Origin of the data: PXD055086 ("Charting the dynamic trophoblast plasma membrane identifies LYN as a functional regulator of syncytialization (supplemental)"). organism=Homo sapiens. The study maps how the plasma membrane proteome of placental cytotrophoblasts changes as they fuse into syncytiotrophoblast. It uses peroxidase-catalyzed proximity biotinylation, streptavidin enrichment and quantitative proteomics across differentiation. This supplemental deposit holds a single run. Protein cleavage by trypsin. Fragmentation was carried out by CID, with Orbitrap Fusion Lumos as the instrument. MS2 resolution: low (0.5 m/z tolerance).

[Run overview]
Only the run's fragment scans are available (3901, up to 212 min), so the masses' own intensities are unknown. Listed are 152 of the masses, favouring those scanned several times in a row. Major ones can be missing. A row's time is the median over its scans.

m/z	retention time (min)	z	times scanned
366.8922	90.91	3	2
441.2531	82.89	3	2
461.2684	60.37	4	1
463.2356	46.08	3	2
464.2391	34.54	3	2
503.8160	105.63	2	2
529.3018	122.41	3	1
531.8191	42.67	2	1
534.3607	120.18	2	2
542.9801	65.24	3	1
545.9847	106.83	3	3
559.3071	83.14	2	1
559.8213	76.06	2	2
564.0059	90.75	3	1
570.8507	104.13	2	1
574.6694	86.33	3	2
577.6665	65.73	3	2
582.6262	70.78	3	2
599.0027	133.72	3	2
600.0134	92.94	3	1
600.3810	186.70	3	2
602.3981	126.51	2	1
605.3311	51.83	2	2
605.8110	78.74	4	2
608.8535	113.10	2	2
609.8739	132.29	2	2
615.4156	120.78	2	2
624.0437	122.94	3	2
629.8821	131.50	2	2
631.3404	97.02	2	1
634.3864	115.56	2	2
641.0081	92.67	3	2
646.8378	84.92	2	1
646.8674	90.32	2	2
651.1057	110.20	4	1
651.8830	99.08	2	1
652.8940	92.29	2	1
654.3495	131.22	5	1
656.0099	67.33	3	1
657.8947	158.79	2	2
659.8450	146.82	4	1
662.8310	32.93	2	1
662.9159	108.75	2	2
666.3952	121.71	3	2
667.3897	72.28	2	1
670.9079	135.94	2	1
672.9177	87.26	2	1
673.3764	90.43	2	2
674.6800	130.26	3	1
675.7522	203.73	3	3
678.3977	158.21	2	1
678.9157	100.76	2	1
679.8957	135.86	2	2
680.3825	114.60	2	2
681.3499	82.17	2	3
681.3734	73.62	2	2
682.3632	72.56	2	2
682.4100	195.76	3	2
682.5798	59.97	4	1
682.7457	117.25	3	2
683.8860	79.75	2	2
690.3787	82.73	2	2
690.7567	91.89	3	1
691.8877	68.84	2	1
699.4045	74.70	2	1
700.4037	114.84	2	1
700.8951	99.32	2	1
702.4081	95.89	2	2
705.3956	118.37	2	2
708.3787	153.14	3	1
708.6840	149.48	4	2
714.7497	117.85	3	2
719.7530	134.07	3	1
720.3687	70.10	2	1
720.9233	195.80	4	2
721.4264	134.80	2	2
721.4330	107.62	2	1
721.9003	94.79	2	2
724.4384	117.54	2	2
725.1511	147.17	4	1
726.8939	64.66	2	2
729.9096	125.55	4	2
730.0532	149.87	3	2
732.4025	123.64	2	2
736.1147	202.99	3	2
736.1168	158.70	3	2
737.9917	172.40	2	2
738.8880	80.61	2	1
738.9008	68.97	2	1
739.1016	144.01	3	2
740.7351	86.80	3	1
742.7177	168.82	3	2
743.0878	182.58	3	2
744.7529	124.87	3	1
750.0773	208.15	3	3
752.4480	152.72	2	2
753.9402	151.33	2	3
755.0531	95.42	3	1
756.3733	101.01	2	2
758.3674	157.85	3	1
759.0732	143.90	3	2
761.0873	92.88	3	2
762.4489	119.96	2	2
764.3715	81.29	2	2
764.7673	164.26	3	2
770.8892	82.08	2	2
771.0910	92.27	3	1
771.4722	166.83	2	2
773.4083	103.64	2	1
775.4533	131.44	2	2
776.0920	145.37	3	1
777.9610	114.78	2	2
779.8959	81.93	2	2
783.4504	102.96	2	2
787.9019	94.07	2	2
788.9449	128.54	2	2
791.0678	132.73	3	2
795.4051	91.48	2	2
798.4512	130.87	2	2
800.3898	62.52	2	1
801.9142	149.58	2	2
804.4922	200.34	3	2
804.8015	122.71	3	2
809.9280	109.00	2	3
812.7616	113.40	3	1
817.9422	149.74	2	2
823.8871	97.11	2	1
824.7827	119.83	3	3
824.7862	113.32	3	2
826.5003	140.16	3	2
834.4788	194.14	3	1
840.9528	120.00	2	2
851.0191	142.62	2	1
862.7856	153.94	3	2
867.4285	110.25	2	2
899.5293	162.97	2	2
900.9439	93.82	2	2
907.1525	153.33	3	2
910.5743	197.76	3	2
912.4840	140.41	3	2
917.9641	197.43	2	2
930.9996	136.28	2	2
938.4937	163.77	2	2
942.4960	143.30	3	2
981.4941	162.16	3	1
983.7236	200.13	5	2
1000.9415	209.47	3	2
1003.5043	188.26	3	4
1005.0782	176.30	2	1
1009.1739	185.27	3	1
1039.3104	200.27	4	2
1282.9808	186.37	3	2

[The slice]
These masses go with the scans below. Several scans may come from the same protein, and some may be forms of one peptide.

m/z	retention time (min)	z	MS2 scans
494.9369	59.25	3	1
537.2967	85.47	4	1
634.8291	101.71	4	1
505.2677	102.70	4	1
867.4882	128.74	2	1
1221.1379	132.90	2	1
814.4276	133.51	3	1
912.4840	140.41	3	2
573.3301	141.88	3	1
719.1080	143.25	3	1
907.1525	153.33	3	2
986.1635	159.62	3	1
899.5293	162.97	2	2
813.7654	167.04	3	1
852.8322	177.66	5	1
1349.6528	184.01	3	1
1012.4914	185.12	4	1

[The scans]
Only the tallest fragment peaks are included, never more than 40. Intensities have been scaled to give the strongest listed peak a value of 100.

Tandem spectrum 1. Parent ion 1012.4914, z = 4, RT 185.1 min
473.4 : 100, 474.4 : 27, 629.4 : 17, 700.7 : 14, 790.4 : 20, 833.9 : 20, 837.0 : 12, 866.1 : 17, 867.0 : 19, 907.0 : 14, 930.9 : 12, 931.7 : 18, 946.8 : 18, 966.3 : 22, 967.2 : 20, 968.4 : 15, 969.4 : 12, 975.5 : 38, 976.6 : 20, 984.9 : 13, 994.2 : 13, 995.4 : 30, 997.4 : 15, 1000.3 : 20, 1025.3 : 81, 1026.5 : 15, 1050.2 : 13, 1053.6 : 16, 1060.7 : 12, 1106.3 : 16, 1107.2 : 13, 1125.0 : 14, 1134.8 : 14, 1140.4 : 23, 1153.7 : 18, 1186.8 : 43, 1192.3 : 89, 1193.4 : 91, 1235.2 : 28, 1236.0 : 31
Marked peaks: {"473.4": "y2 +PK(tmt)", "629.4": "y4 +GV", "700.7": "y5 +A", "946.8": "y7 +FV", "907.0": "y15++", "1000.3": "y17++ +GE", "1134.8": "y20++ +VAV", "975.5": "b16++", "1025.3": "b17++ +V", "1053.6": "b18++ +G", "1235.2": "b21++ +EFS", "474.4": "y2 iso1"}
Best hit: (tmt)-QASSIYDDSYLGYSVAVGEFSGDDTEDFVAGVPK(tmt)
Confidence: high
Alternative assignments: nothing close
Protein: Integrin alpha-5 (ITGA5, P08648)

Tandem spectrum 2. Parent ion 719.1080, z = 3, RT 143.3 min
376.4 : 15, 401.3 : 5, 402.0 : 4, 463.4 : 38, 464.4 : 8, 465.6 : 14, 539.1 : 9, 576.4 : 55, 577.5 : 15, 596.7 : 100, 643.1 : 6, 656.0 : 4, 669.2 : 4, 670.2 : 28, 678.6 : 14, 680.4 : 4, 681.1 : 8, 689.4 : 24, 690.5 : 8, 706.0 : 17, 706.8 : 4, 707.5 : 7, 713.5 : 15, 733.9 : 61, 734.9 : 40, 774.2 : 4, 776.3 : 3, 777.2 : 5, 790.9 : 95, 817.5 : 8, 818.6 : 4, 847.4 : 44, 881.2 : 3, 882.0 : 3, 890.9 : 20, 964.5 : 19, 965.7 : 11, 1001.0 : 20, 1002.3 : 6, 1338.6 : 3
Marked peaks: {"376.4": "y1 +K(tmt)", "463.4": "y2 +S", "576.4": "y3 +L", "689.4": "y4 +I", "817.5": "y5 +Q", "964.5": "y6 +F", "401.3": "b3++ +(tmt)-K(tmt)TI", "465.6": "b4++ +Q", "539.1": "b5++ +F", "596.7": "b6++ +D", "1338.6": "b7 +F", "670.2": "b7++", "733.9": "b8++ +Q", "790.9": "b9++ +I", "847.4": "b10++ +L", "890.9": "b11++ +S", "713.5": "precursor-H2O+++", "464.4": "y2 iso1", "577.5": "y3 iso1", "690.5": "y4 iso1", "818.6": "y5 iso1", "965.7": "y6 iso1"}
Best hit: (tmt)-K(tmt)TIQFDFQILSK(tmt)
Confidence: very high
Alternative assignments: nothing close
Protein: Integrin alpha-5 (ITGA5, P08648)

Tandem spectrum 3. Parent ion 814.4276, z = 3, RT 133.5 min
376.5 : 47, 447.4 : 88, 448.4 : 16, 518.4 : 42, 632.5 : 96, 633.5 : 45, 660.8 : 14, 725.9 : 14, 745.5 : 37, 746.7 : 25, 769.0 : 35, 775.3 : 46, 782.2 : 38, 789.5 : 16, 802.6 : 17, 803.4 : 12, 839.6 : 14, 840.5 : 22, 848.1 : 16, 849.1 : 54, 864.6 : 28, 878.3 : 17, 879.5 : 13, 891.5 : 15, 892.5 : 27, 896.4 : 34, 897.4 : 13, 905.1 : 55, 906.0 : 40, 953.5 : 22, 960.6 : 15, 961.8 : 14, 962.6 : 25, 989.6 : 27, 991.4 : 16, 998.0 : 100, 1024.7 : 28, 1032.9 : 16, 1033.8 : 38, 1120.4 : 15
Marked peaks: {"376.5": "y1 +K(tmt)", "864.6": "y5", "660.8": "b11++", "789.5": "b13++ +EE", "1033.8": "b17++", "1024.7": "b17-H2O++"}
Best hit: (tmt)-LLESSLSSSEGEEPVEYK(tmt)
Confidence: low
Alternative assignments: nothing close
Protein: Integrin alpha-5 (ITGA5, P08648), if the peptide is right

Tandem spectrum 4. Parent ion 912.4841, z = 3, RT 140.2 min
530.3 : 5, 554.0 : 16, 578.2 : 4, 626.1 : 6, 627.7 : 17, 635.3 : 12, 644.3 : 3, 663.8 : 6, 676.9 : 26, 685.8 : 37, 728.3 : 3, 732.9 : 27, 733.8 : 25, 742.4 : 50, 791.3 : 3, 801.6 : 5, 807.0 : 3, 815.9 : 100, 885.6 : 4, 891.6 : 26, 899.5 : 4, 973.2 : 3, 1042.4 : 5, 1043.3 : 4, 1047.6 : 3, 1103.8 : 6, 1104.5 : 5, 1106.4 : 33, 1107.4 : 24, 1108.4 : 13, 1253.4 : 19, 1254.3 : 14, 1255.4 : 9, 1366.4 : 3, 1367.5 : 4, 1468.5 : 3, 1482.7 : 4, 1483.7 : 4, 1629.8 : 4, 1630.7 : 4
Marked peaks: {"530.3": "y4", "644.3": "y5 +N", "791.3": "y6 +F", "1106.4": "y9 +PAM(ox)", "554.0": "y9++", "1253.4": "y10 +F", "627.7": "y10++", "1366.4": "y11 +I", "1042.4": "y19++", "578.2": "b10++", "685.8": "b12++ +LT", "1482.7": "b13 +I", "742.4": "b13++", "1629.8": "b14 +F", "815.9": "b14++", "899.5": "b16++ +PA", "973.2": "b17++ +M(ox)", "1103.8": "b19++ +FN", "732.9": "b13-H2O++", "635.3": "b4-H2O or b11++", "676.9": "b12-NH3++ or b12-H2O++", "1107.4": "y9 iso1", "1254.3": "y10 iso1", "1483.7": "b13 iso1", "1630.7": "b14 iso1"}
Best hit: (tmt)-GRPIVSASASLTIFPAM(ox)FNPEER
Confidence: high
Alternative assignments: nothing close
Protein: Integrin alpha-5 (ITGA5, P08648)

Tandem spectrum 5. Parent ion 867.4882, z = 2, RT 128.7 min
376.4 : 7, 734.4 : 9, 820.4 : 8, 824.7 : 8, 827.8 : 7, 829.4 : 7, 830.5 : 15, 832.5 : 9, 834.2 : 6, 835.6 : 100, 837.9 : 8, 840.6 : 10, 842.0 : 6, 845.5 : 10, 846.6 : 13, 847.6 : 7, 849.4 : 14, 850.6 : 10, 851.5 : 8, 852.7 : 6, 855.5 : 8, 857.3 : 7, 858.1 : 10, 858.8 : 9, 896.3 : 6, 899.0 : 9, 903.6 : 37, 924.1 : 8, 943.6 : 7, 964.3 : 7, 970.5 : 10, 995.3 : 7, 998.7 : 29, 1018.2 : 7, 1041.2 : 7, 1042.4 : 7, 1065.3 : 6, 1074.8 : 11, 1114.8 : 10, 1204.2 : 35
Marked peaks: {"376.4": "y1 +K(tmt)", "734.4": "y4 +NPM(ox)", "830.5": "b5", "943.6": "b6 +L", "1114.8": "b8 +GN", "858.8": "precursor-H2O++"}
Best hit: (tmt)-LLVC(cam)DLGNPM(ox)K(tmt)
Confidence: high
Alternative assignments: nothing close
Protein: Integrin alpha-5 (ITGA5, P08648)

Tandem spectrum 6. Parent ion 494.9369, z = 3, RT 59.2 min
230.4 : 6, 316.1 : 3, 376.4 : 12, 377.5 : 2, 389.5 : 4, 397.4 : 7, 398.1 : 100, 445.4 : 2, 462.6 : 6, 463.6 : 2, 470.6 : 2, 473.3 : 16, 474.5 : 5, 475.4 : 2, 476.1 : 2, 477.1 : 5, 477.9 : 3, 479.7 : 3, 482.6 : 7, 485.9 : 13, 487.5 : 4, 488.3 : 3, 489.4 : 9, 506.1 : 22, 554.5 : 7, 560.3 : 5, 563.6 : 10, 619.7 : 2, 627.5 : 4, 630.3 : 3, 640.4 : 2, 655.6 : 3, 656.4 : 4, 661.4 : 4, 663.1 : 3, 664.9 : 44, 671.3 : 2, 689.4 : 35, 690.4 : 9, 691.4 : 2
Marked peaks: {"376.4": "y1 +K(tmt)", "398.1": "y4++ +FRD", "506.1": "y6++ +SE", "473.3": "b2 +(tmt)-NE", "560.3": "b3 +S", "689.4": "b4 +E", "554.5": "b7++ +FRD", "445.4": "a2", "489.4": "precursor-H2O+++", "377.5": "y1 iso1", "474.5": "b2 iso1", "690.4": "b4 iso1"}
Best hit: (tmt)-NESEFRDK(tmt)
Confidence: high
Alternative assignments: nothing close
Protein: Integrin alpha-5 (ITGA5, P08648)

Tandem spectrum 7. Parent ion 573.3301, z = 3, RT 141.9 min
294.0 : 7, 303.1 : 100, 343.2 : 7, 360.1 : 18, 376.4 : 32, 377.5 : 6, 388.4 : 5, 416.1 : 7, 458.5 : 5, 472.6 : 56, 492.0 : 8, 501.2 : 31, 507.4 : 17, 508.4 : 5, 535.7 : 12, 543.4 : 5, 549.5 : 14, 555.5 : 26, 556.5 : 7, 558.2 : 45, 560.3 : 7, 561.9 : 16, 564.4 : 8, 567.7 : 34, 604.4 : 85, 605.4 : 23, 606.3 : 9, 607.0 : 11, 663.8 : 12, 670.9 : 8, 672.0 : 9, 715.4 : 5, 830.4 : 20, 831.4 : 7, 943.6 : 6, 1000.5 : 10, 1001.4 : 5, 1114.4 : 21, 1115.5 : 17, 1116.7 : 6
Against scan 5, this peptide measures about 15.99 Da lighter. Shared peaks include scan 5's b5, b6, b8 and y1.
Marked peaks: {"376.4": "y1 +K(tmt)", "507.4": "y2 +M", "604.4": "y3 +P", "303.1": "y3++", "360.1": "y4++ +N", "388.4": "y5++ +G", "343.2": "b1 +(tmt)-L", "555.5": "b3 +LV", "715.4": "b4 +C(cam)", "830.4": "b5 +D", "416.1": "b5++", "943.6": "b6 +L", "472.6": "b6++", "1000.5": "b7 +G", "501.2": "b7++", "1114.4": "b8 +N", "558.2": "b8++", "672.0": "b10++ +PM", "492.0": "b7-H2O++", "567.7": "precursor-H2O+++", "377.5": "y1 iso1", "508.4": "y2 iso1", "556.5": "b3 iso1", "605.4": "y3 iso1", "831.4": "b5 iso1", "1001.4": "b7 iso1", "1115.5": "b8 iso1"}
Best hit: (tmt)-LLVC(cam)DLGNPMK(tmt)
Confidence: very high
Alternative assignments: nothing close
Protein: Integrin alpha-5 (ITGA5, P08648)

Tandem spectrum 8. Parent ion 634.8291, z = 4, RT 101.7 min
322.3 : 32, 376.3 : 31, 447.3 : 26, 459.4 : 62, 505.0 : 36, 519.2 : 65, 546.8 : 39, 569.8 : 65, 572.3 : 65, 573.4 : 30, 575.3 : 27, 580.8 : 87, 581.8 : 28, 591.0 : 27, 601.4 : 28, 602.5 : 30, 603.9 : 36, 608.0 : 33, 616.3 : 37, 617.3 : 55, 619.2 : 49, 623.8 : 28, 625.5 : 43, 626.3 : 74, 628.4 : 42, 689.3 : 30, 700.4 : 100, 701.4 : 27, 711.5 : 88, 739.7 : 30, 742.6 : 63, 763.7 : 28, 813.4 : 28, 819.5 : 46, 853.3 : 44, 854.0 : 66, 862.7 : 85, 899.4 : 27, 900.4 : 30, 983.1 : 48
Marked peaks: {"322.3": "y2 +FR", "459.4": "y3 +H", "572.3": "y4 +L", "700.4": "y5 +Q", "813.4": "y6 +L", "900.4": "y7 +S", "546.8": "y13+++", "519.2": "b2 +(tmt)-C(cam)E", "689.3": "b4 +LG", "899.4": "b6 +PL", "711.5": "b10++", "862.7": "b13++ +SQS", "983.1": "b15++ +LQ", "573.4": "y4 iso1", "701.4": "y5 iso1"}
Best hit: (tmt)-C(cam)ELGPLHQQESQSLQLHFR
Confidence: very high
Alternative assignments: nothing close
Protein: Integrin alpha-5 (ITGA5, P08648)

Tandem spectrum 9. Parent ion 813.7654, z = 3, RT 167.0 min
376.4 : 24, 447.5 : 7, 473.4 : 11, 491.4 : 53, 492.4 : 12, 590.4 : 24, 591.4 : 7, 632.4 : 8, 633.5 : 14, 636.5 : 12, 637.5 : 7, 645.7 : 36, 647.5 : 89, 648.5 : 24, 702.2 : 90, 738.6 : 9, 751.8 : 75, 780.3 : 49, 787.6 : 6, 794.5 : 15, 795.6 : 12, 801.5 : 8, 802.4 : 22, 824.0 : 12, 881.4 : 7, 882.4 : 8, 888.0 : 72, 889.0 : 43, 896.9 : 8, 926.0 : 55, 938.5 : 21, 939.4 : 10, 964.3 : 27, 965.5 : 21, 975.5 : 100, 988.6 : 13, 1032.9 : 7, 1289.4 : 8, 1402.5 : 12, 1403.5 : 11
Marked peaks: {"376.4": "y1 +K(tmt)", "491.4": "y2 +D", "590.4": "y3 +V", "647.5": "y4 +G", "794.5": "y5 +F", "881.4": "y6 +S", "938.5": "y7 +G", "632.4": "y10++ +LIV", "738.6": "y12++ +PD", "801.5": "b6", "964.3": "b7 +Y", "1289.4": "b10 +PDL", "645.7": "b10++", "702.2": "b11++ +I", "751.8": "b12++ +V", "780.3": "b13++ +G", "1032.9": "b18++", "473.4": "y2-H2O", "636.5": "b10-H2O++", "888.0": "b15-H2O++", "492.4": "y2 iso1", "591.4": "y3 iso1", "648.5": "y4 iso1", "939.4": "y7 iso1", "965.5": "b7 iso1"}
Best hit: (tmt)-DLDGNGYPDLIVGSFGVDK(tmt)
Confidence: very high
Alternative assignments: nothing close
Protein: Integrin alpha-5 (ITGA5, P08648)

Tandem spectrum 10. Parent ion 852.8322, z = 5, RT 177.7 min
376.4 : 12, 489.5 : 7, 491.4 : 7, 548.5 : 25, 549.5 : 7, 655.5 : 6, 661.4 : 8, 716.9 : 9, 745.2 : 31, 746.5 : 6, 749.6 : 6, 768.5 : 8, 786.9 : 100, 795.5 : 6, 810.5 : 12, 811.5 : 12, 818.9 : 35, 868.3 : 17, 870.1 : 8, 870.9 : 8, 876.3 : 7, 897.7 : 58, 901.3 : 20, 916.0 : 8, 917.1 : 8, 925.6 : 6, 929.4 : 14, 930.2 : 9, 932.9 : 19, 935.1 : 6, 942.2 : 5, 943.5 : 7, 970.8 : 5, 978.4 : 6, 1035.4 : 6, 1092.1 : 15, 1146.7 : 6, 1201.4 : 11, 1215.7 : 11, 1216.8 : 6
Marked peaks: {"376.4": "y1 +K(tmt)", "491.4": "y2 +D", "548.5": "y3 +G", "661.4": "y4 +L", "745.2": "y11++", "818.9": "y12++ +F", "868.3": "y13++ +V", "932.9": "y14++ +E", "1215.7": "y19++", "935.1": "y22+++ +IC(cam)V", "655.5": "b4", "768.5": "b5 +L", "786.9": "b12++", "916.0": "b14++ +C(cam)V", "549.5": "y3 iso1"}
Best hit: (tmt)-AQILLDC(cam)GEDNIC(cam)VPDLQLEVFGEQNHVYLGDK(tmt)
Confidence: high
Alternative assignments: nothing close
Protein: Integrin alpha-5 (ITGA5, P08648)

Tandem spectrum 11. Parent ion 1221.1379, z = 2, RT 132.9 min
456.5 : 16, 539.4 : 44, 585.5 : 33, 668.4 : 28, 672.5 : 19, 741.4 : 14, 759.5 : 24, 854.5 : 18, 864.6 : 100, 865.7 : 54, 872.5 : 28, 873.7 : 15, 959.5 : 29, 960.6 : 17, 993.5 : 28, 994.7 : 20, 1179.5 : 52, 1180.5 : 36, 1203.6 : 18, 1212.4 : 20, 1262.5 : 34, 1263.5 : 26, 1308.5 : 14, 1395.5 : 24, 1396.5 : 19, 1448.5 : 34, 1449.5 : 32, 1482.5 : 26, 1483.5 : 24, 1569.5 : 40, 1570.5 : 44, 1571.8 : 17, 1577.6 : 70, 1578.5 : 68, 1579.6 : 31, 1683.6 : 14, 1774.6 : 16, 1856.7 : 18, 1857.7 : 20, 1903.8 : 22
Marked peaks: {"539.4": "y2 +YK(tmt)", "668.4": "y3 +E", "864.6": "y5 +PV", "993.5": "y6 +E", "1179.5": "y8 +GE", "1308.5": "y9 +E", "1395.5": "y10 +S", "1482.5": "y11 +S", "1569.5": "y12 +S", "1856.7": "y15 +SSL", "456.5": "b2 +(tmt)-LL", "585.5": "b3 +E", "672.5": "b4 +S", "759.5": "b5 +S", "872.5": "b6 +L", "959.5": "b7 +S", "1262.5": "b10 +SSE", "1448.5": "b12 +GE", "1577.6": "b13 +E", "741.4": "b5-H2O", "854.5": "b6-H2O", "1212.4": "precursor-H2O++", "865.7": "y5 iso1", "873.7": "b6 iso1", "960.6": "b7 iso1", "994.7": "y6 iso1", "1180.5": "y8 iso1", "1263.5": "b10 iso1", "1396.5": "y10 iso1", "1449.5": "b12 iso1", "1483.5": "y11 iso1", "1578.5": "b13 iso1", "1857.7": "y15 iso1"}
Best hit: (tmt)-LLESSLSSSEGEEPVEYK(tmt)
Confidence: very high
Alternative assignments: nothing close
Protein: Integrin alpha-5 (ITGA5, P08648)

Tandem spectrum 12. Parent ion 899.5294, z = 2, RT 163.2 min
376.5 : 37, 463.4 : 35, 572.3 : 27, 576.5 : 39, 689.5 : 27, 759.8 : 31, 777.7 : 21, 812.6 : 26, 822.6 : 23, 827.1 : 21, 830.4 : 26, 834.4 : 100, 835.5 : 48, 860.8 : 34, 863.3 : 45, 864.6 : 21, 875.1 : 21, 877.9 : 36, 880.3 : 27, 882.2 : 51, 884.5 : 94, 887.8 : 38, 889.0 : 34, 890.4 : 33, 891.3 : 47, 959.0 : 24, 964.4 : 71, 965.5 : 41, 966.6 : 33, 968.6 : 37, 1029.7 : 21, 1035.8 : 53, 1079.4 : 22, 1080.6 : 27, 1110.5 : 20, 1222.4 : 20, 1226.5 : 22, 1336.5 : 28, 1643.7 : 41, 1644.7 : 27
Compared with scan 2, this peptide measures about 357.26 Da lighter. Recurring here: that scan's y1, y2, y3, y4 and y6.
Marked peaks: {"376.5": "y1 +K(tmt)", "463.4": "y2 +S", "576.5": "y3 +L", "689.5": "y4 +I", "964.4": "y6 +FQ", "1079.4": "y7 +D", "1226.5": "y8 +F", "572.3": "b3 +(tmt)-TIQ", "834.4": "b5 +FD", "1222.4": "b8 +FQI", "890.4": "precursor-H2O++", "835.5": "b5 iso1", "965.5": "y6 iso1"}
Best hit: (tmt)-TIQFDFQILSK(tmt)
Confidence: very high
Alternative assignments: nothing close
Protein: Integrin alpha-5 (ITGA5, P08648)

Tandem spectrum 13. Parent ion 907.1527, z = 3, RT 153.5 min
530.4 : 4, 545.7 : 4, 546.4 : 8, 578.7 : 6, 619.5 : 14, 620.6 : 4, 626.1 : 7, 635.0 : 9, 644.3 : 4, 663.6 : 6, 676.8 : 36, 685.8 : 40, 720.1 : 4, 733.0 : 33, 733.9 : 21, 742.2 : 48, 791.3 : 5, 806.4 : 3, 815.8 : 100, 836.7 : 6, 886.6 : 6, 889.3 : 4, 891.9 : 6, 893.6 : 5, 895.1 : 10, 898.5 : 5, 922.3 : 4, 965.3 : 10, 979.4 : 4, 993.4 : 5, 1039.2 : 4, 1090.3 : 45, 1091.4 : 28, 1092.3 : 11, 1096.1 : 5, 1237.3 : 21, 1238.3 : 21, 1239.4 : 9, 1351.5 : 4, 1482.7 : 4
Relative to scan 4, this peptide measures about 15.99 Da lighter. Shared peaks include scan 4's b12++, b13, b13++, b14++, y5 and y6. Shifted by that mass, divided by the ion's charge: scan 4's b17++ to 965.3, y9 to 1090.3, y9++ to 545.7, y10 to 1237.3, y10++ to 619.5.
Marked peaks: {"644.3": "y5", "791.3": "y6 +F", "922.3": "y7 +M", "993.4": "y8 +A", "1090.3": "y9 +P", "545.7": "y9++", "1237.3": "y10 +F", "619.5": "y10++", "635.0": "b11++", "685.8": "b12++ +T", "1482.7": "b13 +I", "742.2": "b13++", "815.8": "b14++ +F", "965.3": "b17++ +PAM", "979.4": "b8-H2O", "733.0": "b13-H2O++", "676.8": "b12-H2O++ or b12-NH3++", "1091.4": "y9 iso1", "1238.3": "y10 iso1"}
Best hit: (tmt)-GRPIVSASASLTIFPAMFNPEER
Confidence: high
Alternative assignments: nothing close
Protein: Integrin alpha-5 (ITGA5, P08648)

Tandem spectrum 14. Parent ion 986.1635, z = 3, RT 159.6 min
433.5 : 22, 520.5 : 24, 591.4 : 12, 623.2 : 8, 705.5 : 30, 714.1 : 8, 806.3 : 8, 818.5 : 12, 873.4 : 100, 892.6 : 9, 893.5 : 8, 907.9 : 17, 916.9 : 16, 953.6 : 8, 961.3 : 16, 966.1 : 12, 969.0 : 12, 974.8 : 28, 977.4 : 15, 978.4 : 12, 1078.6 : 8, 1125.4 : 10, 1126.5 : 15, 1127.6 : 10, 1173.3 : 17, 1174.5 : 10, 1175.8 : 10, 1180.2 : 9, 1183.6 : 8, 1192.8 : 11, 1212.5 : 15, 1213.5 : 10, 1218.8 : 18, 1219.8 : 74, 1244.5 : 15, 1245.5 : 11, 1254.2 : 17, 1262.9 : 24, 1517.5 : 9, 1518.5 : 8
Marked peaks: {"433.5": "y2 +GK(tmt)", "520.5": "y3 +S", "591.4": "y4 +A", "705.5": "y5 +N", "818.5": "y6 +L", "1125.4": "y8 +FC(cam)", "1212.5": "y9 +S", "892.6": "y14++", "806.3": "b5", "977.4": "b7 +GN", "1244.5": "b10 +PVA", "1517.5": "b12 +C(cam)I", "873.4": "b14++ +NL", "916.9": "b15++ +S", "1126.5": "b18++ +FC(cam)L", "1183.6": "b19++ +N", "1262.9": "b21++ +AS", "1213.5": "y9 iso1", "1245.5": "b10 iso1", "1518.5": "b12 iso1"}
Best hit: (tmt)-SC(cam)SLEGNPVAC(cam)INLSFC(cam)LNASGK(tmt)
Confidence: very high
Alternative assignments: nothing close
Protein: Integrin alpha-5 (ITGA5, P08648)

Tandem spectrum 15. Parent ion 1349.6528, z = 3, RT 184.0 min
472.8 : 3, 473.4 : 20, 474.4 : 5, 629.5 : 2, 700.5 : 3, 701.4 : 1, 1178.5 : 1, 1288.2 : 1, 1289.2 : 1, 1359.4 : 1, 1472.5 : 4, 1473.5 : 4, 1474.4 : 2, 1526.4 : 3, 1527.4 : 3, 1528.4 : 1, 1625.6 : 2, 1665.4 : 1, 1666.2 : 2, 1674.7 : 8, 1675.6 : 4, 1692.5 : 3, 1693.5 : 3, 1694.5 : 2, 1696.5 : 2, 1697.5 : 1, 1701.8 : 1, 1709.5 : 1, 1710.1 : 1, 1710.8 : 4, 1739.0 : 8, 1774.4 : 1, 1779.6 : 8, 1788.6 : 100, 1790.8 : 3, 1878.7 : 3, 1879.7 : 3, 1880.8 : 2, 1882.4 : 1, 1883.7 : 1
Marked peaks: {"700.5": "y5", "1666.2": "y29++", "1472.5": "b11", "1692.5": "b13 +GY", "1779.6": "b14 +S", "1878.7": "b15 +V", "473.4": "y2 or y7++", "701.4": "y5 iso1", "1473.5": "b11 iso1", "1693.5": "b13 iso1", "1879.7": "b15 iso1"}
Best hit: (tmt)-QASSIYDDSYLGYSVAVGEFSGDDTEDFVAGVPK(tmt)
Confidence: high
Alternative assignments: nothing close
Protein: Integrin alpha-5 (ITGA5, P08648)

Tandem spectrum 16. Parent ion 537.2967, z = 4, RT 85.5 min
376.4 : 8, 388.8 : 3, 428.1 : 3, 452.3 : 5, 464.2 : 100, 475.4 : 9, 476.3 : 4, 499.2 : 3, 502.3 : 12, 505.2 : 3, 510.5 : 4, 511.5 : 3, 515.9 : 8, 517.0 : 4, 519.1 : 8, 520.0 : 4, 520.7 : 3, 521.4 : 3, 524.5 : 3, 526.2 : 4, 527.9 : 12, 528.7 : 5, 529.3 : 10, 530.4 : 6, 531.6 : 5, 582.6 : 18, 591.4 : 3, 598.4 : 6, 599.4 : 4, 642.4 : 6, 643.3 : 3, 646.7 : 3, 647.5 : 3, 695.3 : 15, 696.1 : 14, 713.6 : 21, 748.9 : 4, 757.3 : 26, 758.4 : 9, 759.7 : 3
Marked peaks: {"376.4": "y1 +K(tmt)", "582.6": "y8++", "695.3": "y10++ +PE", "464.2": "y10+++", "529.3": "b3 +(tmt)-GLE", "642.4": "b4 +L", "757.3": "b5 +D", "643.3": "b4 iso1", "758.4": "b5 iso1"}
Best hit: (tmt)-GLELDPEGSLHHQQK(tmt)
Confidence: very high
Alternative assignments: nothing close
Protein: Integrin alpha-5 (ITGA5, P08648)

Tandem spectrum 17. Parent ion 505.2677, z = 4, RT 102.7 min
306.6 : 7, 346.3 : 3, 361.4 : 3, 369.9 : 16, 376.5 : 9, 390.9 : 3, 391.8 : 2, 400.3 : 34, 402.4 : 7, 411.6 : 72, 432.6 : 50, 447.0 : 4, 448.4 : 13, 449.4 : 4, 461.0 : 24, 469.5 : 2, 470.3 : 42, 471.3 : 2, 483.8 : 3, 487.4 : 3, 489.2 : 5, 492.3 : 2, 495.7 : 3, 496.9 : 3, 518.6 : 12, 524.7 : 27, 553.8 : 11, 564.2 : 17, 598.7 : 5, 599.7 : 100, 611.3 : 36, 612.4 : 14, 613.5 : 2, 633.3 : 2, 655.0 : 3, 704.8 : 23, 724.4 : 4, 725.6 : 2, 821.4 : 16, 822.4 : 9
Marked peaks: {"611.3": "y4", "724.4": "y5 +L", "821.4": "y6 +P", "411.6": "y6++", "447.0": "y7++ +A", "483.8": "b8++", "599.7": "b10++ +C(cam)A", "704.8": "b12++ +PL", "448.4": "y3 or b7++", "564.2": "b9++ or b4-H2O", "612.4": "y4 iso1", "822.4": "y6 iso1"}
Best hit: (tmt)-AHGSSILAC(cam)APLYSWR
Confidence: very high
Alternative assignments: nothing close
Protein: Integrin alpha-5 (ITGA5, P08648)

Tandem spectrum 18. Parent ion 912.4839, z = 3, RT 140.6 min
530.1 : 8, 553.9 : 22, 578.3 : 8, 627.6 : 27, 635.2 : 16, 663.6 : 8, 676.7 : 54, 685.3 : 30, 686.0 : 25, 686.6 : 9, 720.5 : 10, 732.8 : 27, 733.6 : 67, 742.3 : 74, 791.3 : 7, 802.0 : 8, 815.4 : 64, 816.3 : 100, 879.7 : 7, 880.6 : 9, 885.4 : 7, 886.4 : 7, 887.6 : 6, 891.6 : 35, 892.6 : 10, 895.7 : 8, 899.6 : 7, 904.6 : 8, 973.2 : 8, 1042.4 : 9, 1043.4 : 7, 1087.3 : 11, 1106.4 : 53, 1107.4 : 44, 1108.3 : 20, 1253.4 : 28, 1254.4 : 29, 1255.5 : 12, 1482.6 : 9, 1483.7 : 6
The same precursor as scan 4 and at about the same time. Shared peaks include that scan's b17++, y4, y6, y9, y9++, y10, y10++ and y19++.
Marked peaks: {"530.1": "y4", "791.3": "y6 +FN", "1106.4": "y9 +PAM(ox)", "553.9": "y9++", "1253.4": "y10 +F", "627.6": "y10++", "1042.4": "y19++", "578.3": "b10++", "685.3": "b12++ +LT", "1482.6": "b13 +I", "742.3": "b13++", "815.4": "b14++ +F", "899.6": "b16++ +PA", "973.2": "b17++ +M(ox)", "732.8": "b13-H2O++", "635.2": "b4-H2O or b11++", "676.7": "b12-H2O++ or b12-NH3++", "1107.4": "y9 iso1", "1483.7": "b13 iso1"}
Best hit: (tmt)-GRPIVSASASLTIFPAM(ox)FNPEER
Confidence: high
Alternative assignments: nothing close
Protein: Integrin alpha-5 (ITGA5, P08648)

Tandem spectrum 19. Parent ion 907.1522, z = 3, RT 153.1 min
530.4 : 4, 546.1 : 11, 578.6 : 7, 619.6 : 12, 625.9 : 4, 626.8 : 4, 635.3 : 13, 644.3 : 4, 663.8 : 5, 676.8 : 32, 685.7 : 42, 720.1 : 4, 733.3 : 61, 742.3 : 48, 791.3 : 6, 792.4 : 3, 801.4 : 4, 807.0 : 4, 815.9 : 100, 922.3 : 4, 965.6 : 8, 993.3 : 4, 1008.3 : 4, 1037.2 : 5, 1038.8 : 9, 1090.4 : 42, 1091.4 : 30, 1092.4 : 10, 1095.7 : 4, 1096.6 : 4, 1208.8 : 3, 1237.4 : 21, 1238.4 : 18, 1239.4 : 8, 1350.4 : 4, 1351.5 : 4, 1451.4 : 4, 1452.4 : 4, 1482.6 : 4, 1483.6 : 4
The same precursor as scan 13 and at about the same time. Recurring here: scan 13's y5, y6, y7, y8, y9, y9++, y10 and y10++.
Marked peaks: {"644.3": "y5", "791.3": "y6 +F", "922.3": "y7 +M", "993.3": "y8 +A", "1090.4": "y9 +P", "546.1": "y9++", "1237.4": "y10 +F", "619.6": "y10++", "1350.4": "y11 +I", "1451.4": "y12 +T", "685.7": "b12++", "1482.6": "b13 +I", "742.3": "b13++", "815.9": "b14++ +F", "1038.8": "b18++", "1095.7": "b19++ +N", "635.3": "b4-H2O or b11++", "676.8": "b12-H2O++ or b12-NH3++", "733.3": "b13-H2O++ or b13-NH3++", "792.4": "y6 iso1", "1091.4": "y9 iso1", "1238.4": "y10 iso1", "1351.5": "y11 iso1", "1452.4": "y12 iso1", "1483.6": "b13 iso1"}
Best hit: (tmt)-GRPIVSASASLTIFPAMFNPEER
Confidence: very high
Alternative assignments: nothing close
Protein: Integrin alpha-5 (ITGA5, P08648)

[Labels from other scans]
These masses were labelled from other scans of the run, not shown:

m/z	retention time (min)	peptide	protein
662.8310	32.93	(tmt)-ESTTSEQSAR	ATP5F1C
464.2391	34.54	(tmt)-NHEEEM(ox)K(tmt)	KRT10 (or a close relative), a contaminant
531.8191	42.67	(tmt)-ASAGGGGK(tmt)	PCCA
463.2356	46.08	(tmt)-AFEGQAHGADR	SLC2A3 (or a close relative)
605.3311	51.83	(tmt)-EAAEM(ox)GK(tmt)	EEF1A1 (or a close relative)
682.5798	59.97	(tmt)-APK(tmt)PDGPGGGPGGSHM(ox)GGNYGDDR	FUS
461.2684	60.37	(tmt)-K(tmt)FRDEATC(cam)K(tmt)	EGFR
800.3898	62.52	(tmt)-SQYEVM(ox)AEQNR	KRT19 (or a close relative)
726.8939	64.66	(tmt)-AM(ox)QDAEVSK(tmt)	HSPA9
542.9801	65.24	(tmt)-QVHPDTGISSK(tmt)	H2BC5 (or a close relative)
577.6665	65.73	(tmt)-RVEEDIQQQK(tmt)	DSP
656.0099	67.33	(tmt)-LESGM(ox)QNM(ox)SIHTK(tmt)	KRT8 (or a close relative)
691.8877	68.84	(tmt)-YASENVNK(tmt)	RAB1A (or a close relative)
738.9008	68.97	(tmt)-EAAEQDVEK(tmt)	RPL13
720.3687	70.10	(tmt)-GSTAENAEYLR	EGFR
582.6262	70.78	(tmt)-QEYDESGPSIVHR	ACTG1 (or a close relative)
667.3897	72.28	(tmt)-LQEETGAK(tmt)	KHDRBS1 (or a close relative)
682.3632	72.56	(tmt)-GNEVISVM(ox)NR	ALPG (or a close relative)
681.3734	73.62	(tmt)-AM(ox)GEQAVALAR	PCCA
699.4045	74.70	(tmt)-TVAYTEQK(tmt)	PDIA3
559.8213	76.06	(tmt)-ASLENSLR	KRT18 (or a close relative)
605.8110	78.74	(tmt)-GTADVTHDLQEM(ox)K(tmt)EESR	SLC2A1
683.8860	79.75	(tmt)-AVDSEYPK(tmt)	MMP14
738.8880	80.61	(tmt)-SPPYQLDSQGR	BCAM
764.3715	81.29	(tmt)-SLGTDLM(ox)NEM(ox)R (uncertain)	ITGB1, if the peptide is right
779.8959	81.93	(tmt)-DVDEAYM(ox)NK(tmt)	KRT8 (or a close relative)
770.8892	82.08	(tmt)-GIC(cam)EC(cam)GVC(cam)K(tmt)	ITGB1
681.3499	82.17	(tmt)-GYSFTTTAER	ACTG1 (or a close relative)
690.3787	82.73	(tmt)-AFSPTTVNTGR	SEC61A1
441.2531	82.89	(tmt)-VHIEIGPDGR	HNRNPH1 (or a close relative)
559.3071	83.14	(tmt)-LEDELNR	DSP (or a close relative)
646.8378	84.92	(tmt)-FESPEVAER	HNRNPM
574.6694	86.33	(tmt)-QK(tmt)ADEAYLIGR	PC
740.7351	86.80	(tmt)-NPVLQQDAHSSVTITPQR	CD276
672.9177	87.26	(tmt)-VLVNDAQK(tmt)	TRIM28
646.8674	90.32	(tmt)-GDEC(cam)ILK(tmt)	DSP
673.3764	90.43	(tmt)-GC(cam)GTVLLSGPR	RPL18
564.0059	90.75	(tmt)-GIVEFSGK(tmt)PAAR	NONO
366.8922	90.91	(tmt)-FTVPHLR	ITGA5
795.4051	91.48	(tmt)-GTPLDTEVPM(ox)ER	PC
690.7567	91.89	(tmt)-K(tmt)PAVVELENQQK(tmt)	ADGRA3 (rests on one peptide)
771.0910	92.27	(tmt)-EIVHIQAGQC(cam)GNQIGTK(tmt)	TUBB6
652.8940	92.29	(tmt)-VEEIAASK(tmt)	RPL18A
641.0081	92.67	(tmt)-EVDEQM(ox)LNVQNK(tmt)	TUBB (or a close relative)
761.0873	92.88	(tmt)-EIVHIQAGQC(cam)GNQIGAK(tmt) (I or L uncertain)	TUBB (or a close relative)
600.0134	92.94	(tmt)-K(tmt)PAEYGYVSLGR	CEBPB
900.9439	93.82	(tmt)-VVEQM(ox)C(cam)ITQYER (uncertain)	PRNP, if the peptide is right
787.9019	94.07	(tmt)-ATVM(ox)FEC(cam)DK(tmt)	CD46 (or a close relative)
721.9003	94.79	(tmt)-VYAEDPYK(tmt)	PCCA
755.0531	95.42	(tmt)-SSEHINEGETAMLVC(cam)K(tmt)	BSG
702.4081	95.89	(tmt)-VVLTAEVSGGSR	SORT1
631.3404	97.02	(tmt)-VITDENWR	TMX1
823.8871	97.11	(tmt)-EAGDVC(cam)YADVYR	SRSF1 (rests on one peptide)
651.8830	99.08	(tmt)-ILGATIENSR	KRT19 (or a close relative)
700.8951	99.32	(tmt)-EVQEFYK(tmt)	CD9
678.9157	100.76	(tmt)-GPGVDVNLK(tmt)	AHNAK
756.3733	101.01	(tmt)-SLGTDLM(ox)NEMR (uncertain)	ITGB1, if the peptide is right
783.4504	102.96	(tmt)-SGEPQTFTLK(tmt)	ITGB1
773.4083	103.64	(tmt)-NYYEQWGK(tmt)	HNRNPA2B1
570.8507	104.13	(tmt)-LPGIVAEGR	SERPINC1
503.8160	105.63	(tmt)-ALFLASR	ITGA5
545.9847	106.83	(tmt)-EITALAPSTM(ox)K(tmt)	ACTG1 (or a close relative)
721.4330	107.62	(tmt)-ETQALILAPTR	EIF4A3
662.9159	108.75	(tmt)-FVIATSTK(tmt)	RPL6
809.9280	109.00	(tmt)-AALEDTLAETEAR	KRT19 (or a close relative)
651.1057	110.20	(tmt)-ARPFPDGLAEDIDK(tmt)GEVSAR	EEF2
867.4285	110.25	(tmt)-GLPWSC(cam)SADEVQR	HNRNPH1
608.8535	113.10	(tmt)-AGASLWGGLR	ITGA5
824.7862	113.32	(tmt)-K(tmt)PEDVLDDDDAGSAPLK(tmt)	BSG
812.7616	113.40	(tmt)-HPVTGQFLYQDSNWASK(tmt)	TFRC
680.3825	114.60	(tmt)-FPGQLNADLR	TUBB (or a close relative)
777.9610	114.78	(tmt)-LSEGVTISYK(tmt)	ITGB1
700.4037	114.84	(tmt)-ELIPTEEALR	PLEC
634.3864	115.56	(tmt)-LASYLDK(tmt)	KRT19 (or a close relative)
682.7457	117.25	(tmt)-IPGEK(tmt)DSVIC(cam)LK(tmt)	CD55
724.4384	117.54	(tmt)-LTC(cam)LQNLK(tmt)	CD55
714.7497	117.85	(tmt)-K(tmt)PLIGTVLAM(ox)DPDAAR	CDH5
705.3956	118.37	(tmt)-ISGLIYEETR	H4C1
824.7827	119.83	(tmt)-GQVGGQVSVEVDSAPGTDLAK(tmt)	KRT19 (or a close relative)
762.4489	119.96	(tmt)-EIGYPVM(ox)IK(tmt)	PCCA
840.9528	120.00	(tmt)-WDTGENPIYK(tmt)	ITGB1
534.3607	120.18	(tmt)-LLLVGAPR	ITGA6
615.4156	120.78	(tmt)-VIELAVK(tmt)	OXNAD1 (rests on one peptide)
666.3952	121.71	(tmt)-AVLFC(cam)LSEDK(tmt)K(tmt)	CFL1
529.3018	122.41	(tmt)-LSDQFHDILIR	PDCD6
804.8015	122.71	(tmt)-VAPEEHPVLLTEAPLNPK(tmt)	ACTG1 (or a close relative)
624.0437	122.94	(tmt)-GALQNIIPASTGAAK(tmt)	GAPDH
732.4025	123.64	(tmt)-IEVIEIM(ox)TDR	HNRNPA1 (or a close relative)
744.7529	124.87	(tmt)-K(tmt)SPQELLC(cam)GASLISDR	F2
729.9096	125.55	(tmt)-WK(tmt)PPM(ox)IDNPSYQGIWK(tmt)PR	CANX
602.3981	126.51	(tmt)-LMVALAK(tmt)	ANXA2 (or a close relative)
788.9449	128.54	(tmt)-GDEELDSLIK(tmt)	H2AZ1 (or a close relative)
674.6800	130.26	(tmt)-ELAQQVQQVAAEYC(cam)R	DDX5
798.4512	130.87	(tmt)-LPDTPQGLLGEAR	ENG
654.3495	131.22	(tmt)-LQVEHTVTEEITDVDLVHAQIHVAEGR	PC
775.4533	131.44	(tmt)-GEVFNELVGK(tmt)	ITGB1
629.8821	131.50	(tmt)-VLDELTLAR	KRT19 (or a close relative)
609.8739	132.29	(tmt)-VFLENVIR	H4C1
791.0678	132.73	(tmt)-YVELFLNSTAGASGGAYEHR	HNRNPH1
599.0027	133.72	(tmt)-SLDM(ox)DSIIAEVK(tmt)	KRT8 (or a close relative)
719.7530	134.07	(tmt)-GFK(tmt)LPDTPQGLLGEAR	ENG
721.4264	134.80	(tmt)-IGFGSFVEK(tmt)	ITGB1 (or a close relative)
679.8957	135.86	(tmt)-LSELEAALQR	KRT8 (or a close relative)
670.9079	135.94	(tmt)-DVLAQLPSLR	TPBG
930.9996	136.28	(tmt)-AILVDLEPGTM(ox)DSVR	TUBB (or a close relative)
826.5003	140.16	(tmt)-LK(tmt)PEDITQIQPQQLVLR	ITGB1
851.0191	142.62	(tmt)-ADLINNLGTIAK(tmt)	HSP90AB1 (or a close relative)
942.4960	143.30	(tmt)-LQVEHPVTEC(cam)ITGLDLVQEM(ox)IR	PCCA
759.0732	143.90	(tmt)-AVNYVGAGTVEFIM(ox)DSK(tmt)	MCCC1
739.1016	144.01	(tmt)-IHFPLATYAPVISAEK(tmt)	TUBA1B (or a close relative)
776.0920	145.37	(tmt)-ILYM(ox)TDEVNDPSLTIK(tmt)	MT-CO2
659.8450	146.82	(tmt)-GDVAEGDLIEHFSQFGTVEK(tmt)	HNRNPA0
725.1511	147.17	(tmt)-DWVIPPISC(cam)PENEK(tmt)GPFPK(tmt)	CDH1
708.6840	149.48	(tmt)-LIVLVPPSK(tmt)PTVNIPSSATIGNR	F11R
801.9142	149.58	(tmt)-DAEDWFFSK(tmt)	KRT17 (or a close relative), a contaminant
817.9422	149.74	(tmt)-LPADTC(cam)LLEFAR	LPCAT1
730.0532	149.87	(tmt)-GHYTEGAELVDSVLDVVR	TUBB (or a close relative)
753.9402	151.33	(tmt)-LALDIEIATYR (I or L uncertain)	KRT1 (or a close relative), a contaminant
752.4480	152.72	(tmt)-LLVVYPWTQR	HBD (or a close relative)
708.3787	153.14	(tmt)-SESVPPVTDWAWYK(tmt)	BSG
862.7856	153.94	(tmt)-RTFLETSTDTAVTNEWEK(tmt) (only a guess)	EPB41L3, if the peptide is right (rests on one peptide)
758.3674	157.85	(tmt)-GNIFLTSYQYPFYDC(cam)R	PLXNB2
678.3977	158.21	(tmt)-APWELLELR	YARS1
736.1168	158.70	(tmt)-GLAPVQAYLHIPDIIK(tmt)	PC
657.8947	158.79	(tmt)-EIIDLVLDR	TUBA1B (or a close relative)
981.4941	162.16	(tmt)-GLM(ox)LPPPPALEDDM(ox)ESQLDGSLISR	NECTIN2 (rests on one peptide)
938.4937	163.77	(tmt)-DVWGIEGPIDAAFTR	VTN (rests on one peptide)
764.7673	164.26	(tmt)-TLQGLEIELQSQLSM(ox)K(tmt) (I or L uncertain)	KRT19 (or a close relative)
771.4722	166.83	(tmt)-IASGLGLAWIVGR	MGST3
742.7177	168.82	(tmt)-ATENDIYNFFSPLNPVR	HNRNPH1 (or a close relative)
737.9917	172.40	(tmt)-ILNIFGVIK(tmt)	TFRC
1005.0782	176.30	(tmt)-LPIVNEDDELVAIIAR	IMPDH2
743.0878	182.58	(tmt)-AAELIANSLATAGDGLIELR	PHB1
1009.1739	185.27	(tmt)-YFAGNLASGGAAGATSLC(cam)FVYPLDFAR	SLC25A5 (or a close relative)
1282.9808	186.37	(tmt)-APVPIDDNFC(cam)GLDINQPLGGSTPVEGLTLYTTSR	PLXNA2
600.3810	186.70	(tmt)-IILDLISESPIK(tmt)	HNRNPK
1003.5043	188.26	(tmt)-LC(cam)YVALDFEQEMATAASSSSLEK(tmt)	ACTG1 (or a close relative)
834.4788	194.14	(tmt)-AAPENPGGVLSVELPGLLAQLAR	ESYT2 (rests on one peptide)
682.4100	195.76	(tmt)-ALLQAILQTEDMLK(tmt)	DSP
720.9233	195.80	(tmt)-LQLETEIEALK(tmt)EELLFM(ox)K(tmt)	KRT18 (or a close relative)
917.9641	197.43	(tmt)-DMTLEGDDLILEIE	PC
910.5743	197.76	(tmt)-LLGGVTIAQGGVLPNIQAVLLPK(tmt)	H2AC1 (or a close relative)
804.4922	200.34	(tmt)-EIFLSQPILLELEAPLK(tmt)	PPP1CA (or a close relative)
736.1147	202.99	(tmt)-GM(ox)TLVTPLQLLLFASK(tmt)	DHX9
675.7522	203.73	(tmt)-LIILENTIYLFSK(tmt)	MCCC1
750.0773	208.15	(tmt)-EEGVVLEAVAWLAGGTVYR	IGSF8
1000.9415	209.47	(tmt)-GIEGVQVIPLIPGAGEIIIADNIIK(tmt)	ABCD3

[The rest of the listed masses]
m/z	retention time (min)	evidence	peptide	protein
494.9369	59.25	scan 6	(tmt)-NESEFRDK(tmt)	ITGA5
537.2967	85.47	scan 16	(tmt)-GLELDPEGSLHHQQK(tmt)	ITGA5
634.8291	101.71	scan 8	(tmt)-C(cam)ELGPLHQQESQSLQLHFR	ITGA5
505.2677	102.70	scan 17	(tmt)-AHGSSILAC(cam)APLYSWR	ITGA5
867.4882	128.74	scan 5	(tmt)-LLVC(cam)DLGNPM(ox)K(tmt)	ITGA5
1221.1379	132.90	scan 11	(tmt)-LLESSLSSSEGEEPVEYK(tmt)	ITGA5
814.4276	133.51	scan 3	(tmt)-LLESSLSSSEGEEPVEYK(tmt) (uncertain)	ITGA5, if the peptide is right
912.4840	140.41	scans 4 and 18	(tmt)-GRPIVSASASLTIFPAM(ox)FNPEER	ITGA5
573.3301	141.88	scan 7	(tmt)-LLVC(cam)DLGNPMK(tmt)	ITGA5
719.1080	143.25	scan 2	(tmt)-K(tmt)TIQFDFQILSK(tmt)	ITGA5
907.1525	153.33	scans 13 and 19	(tmt)-GRPIVSASASLTIFPAMFNPEER	ITGA5
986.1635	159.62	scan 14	(tmt)-SC(cam)SLEGNPVAC(cam)INLSFC(cam)LNASGK(tmt)	ITGA5
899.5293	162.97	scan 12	(tmt)-TIQFDFQILSK(tmt)	ITGA5
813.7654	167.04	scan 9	(tmt)-DLDGNGYPDLIVGSFGVDK(tmt)	ITGA5
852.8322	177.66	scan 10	(tmt)-AQILLDC(cam)GEDNIC(cam)VPDLQLEVFGEQNHVYLGDK(tmt)	ITGA5
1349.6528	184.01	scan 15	(tmt)-QASSIYDDSYLGYSVAVGEFSGDDTEDFVAGVPK(tmt)	ITGA5
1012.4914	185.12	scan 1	(tmt)-QASSIYDDSYLGYSVAVGEFSGDDTEDFVAGVPK(tmt)	ITGA5
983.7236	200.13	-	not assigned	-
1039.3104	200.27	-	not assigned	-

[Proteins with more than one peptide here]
- Scans 1, 2, 4, 5, 6, 7, 8, 9, 10, 11, 12, 13, 14, 15, 16, 17, 18 and 19: 13 peptides of Integrin alpha-5 (ITGA5, P08648). These scans cover residues 120-137, 148-163, 262-295, 465-483, 489-534, 593-600, 639-671, 728-738, 759-770, 879-893 and 921-939 of its 1049 residues. Scan 3 may belong here too.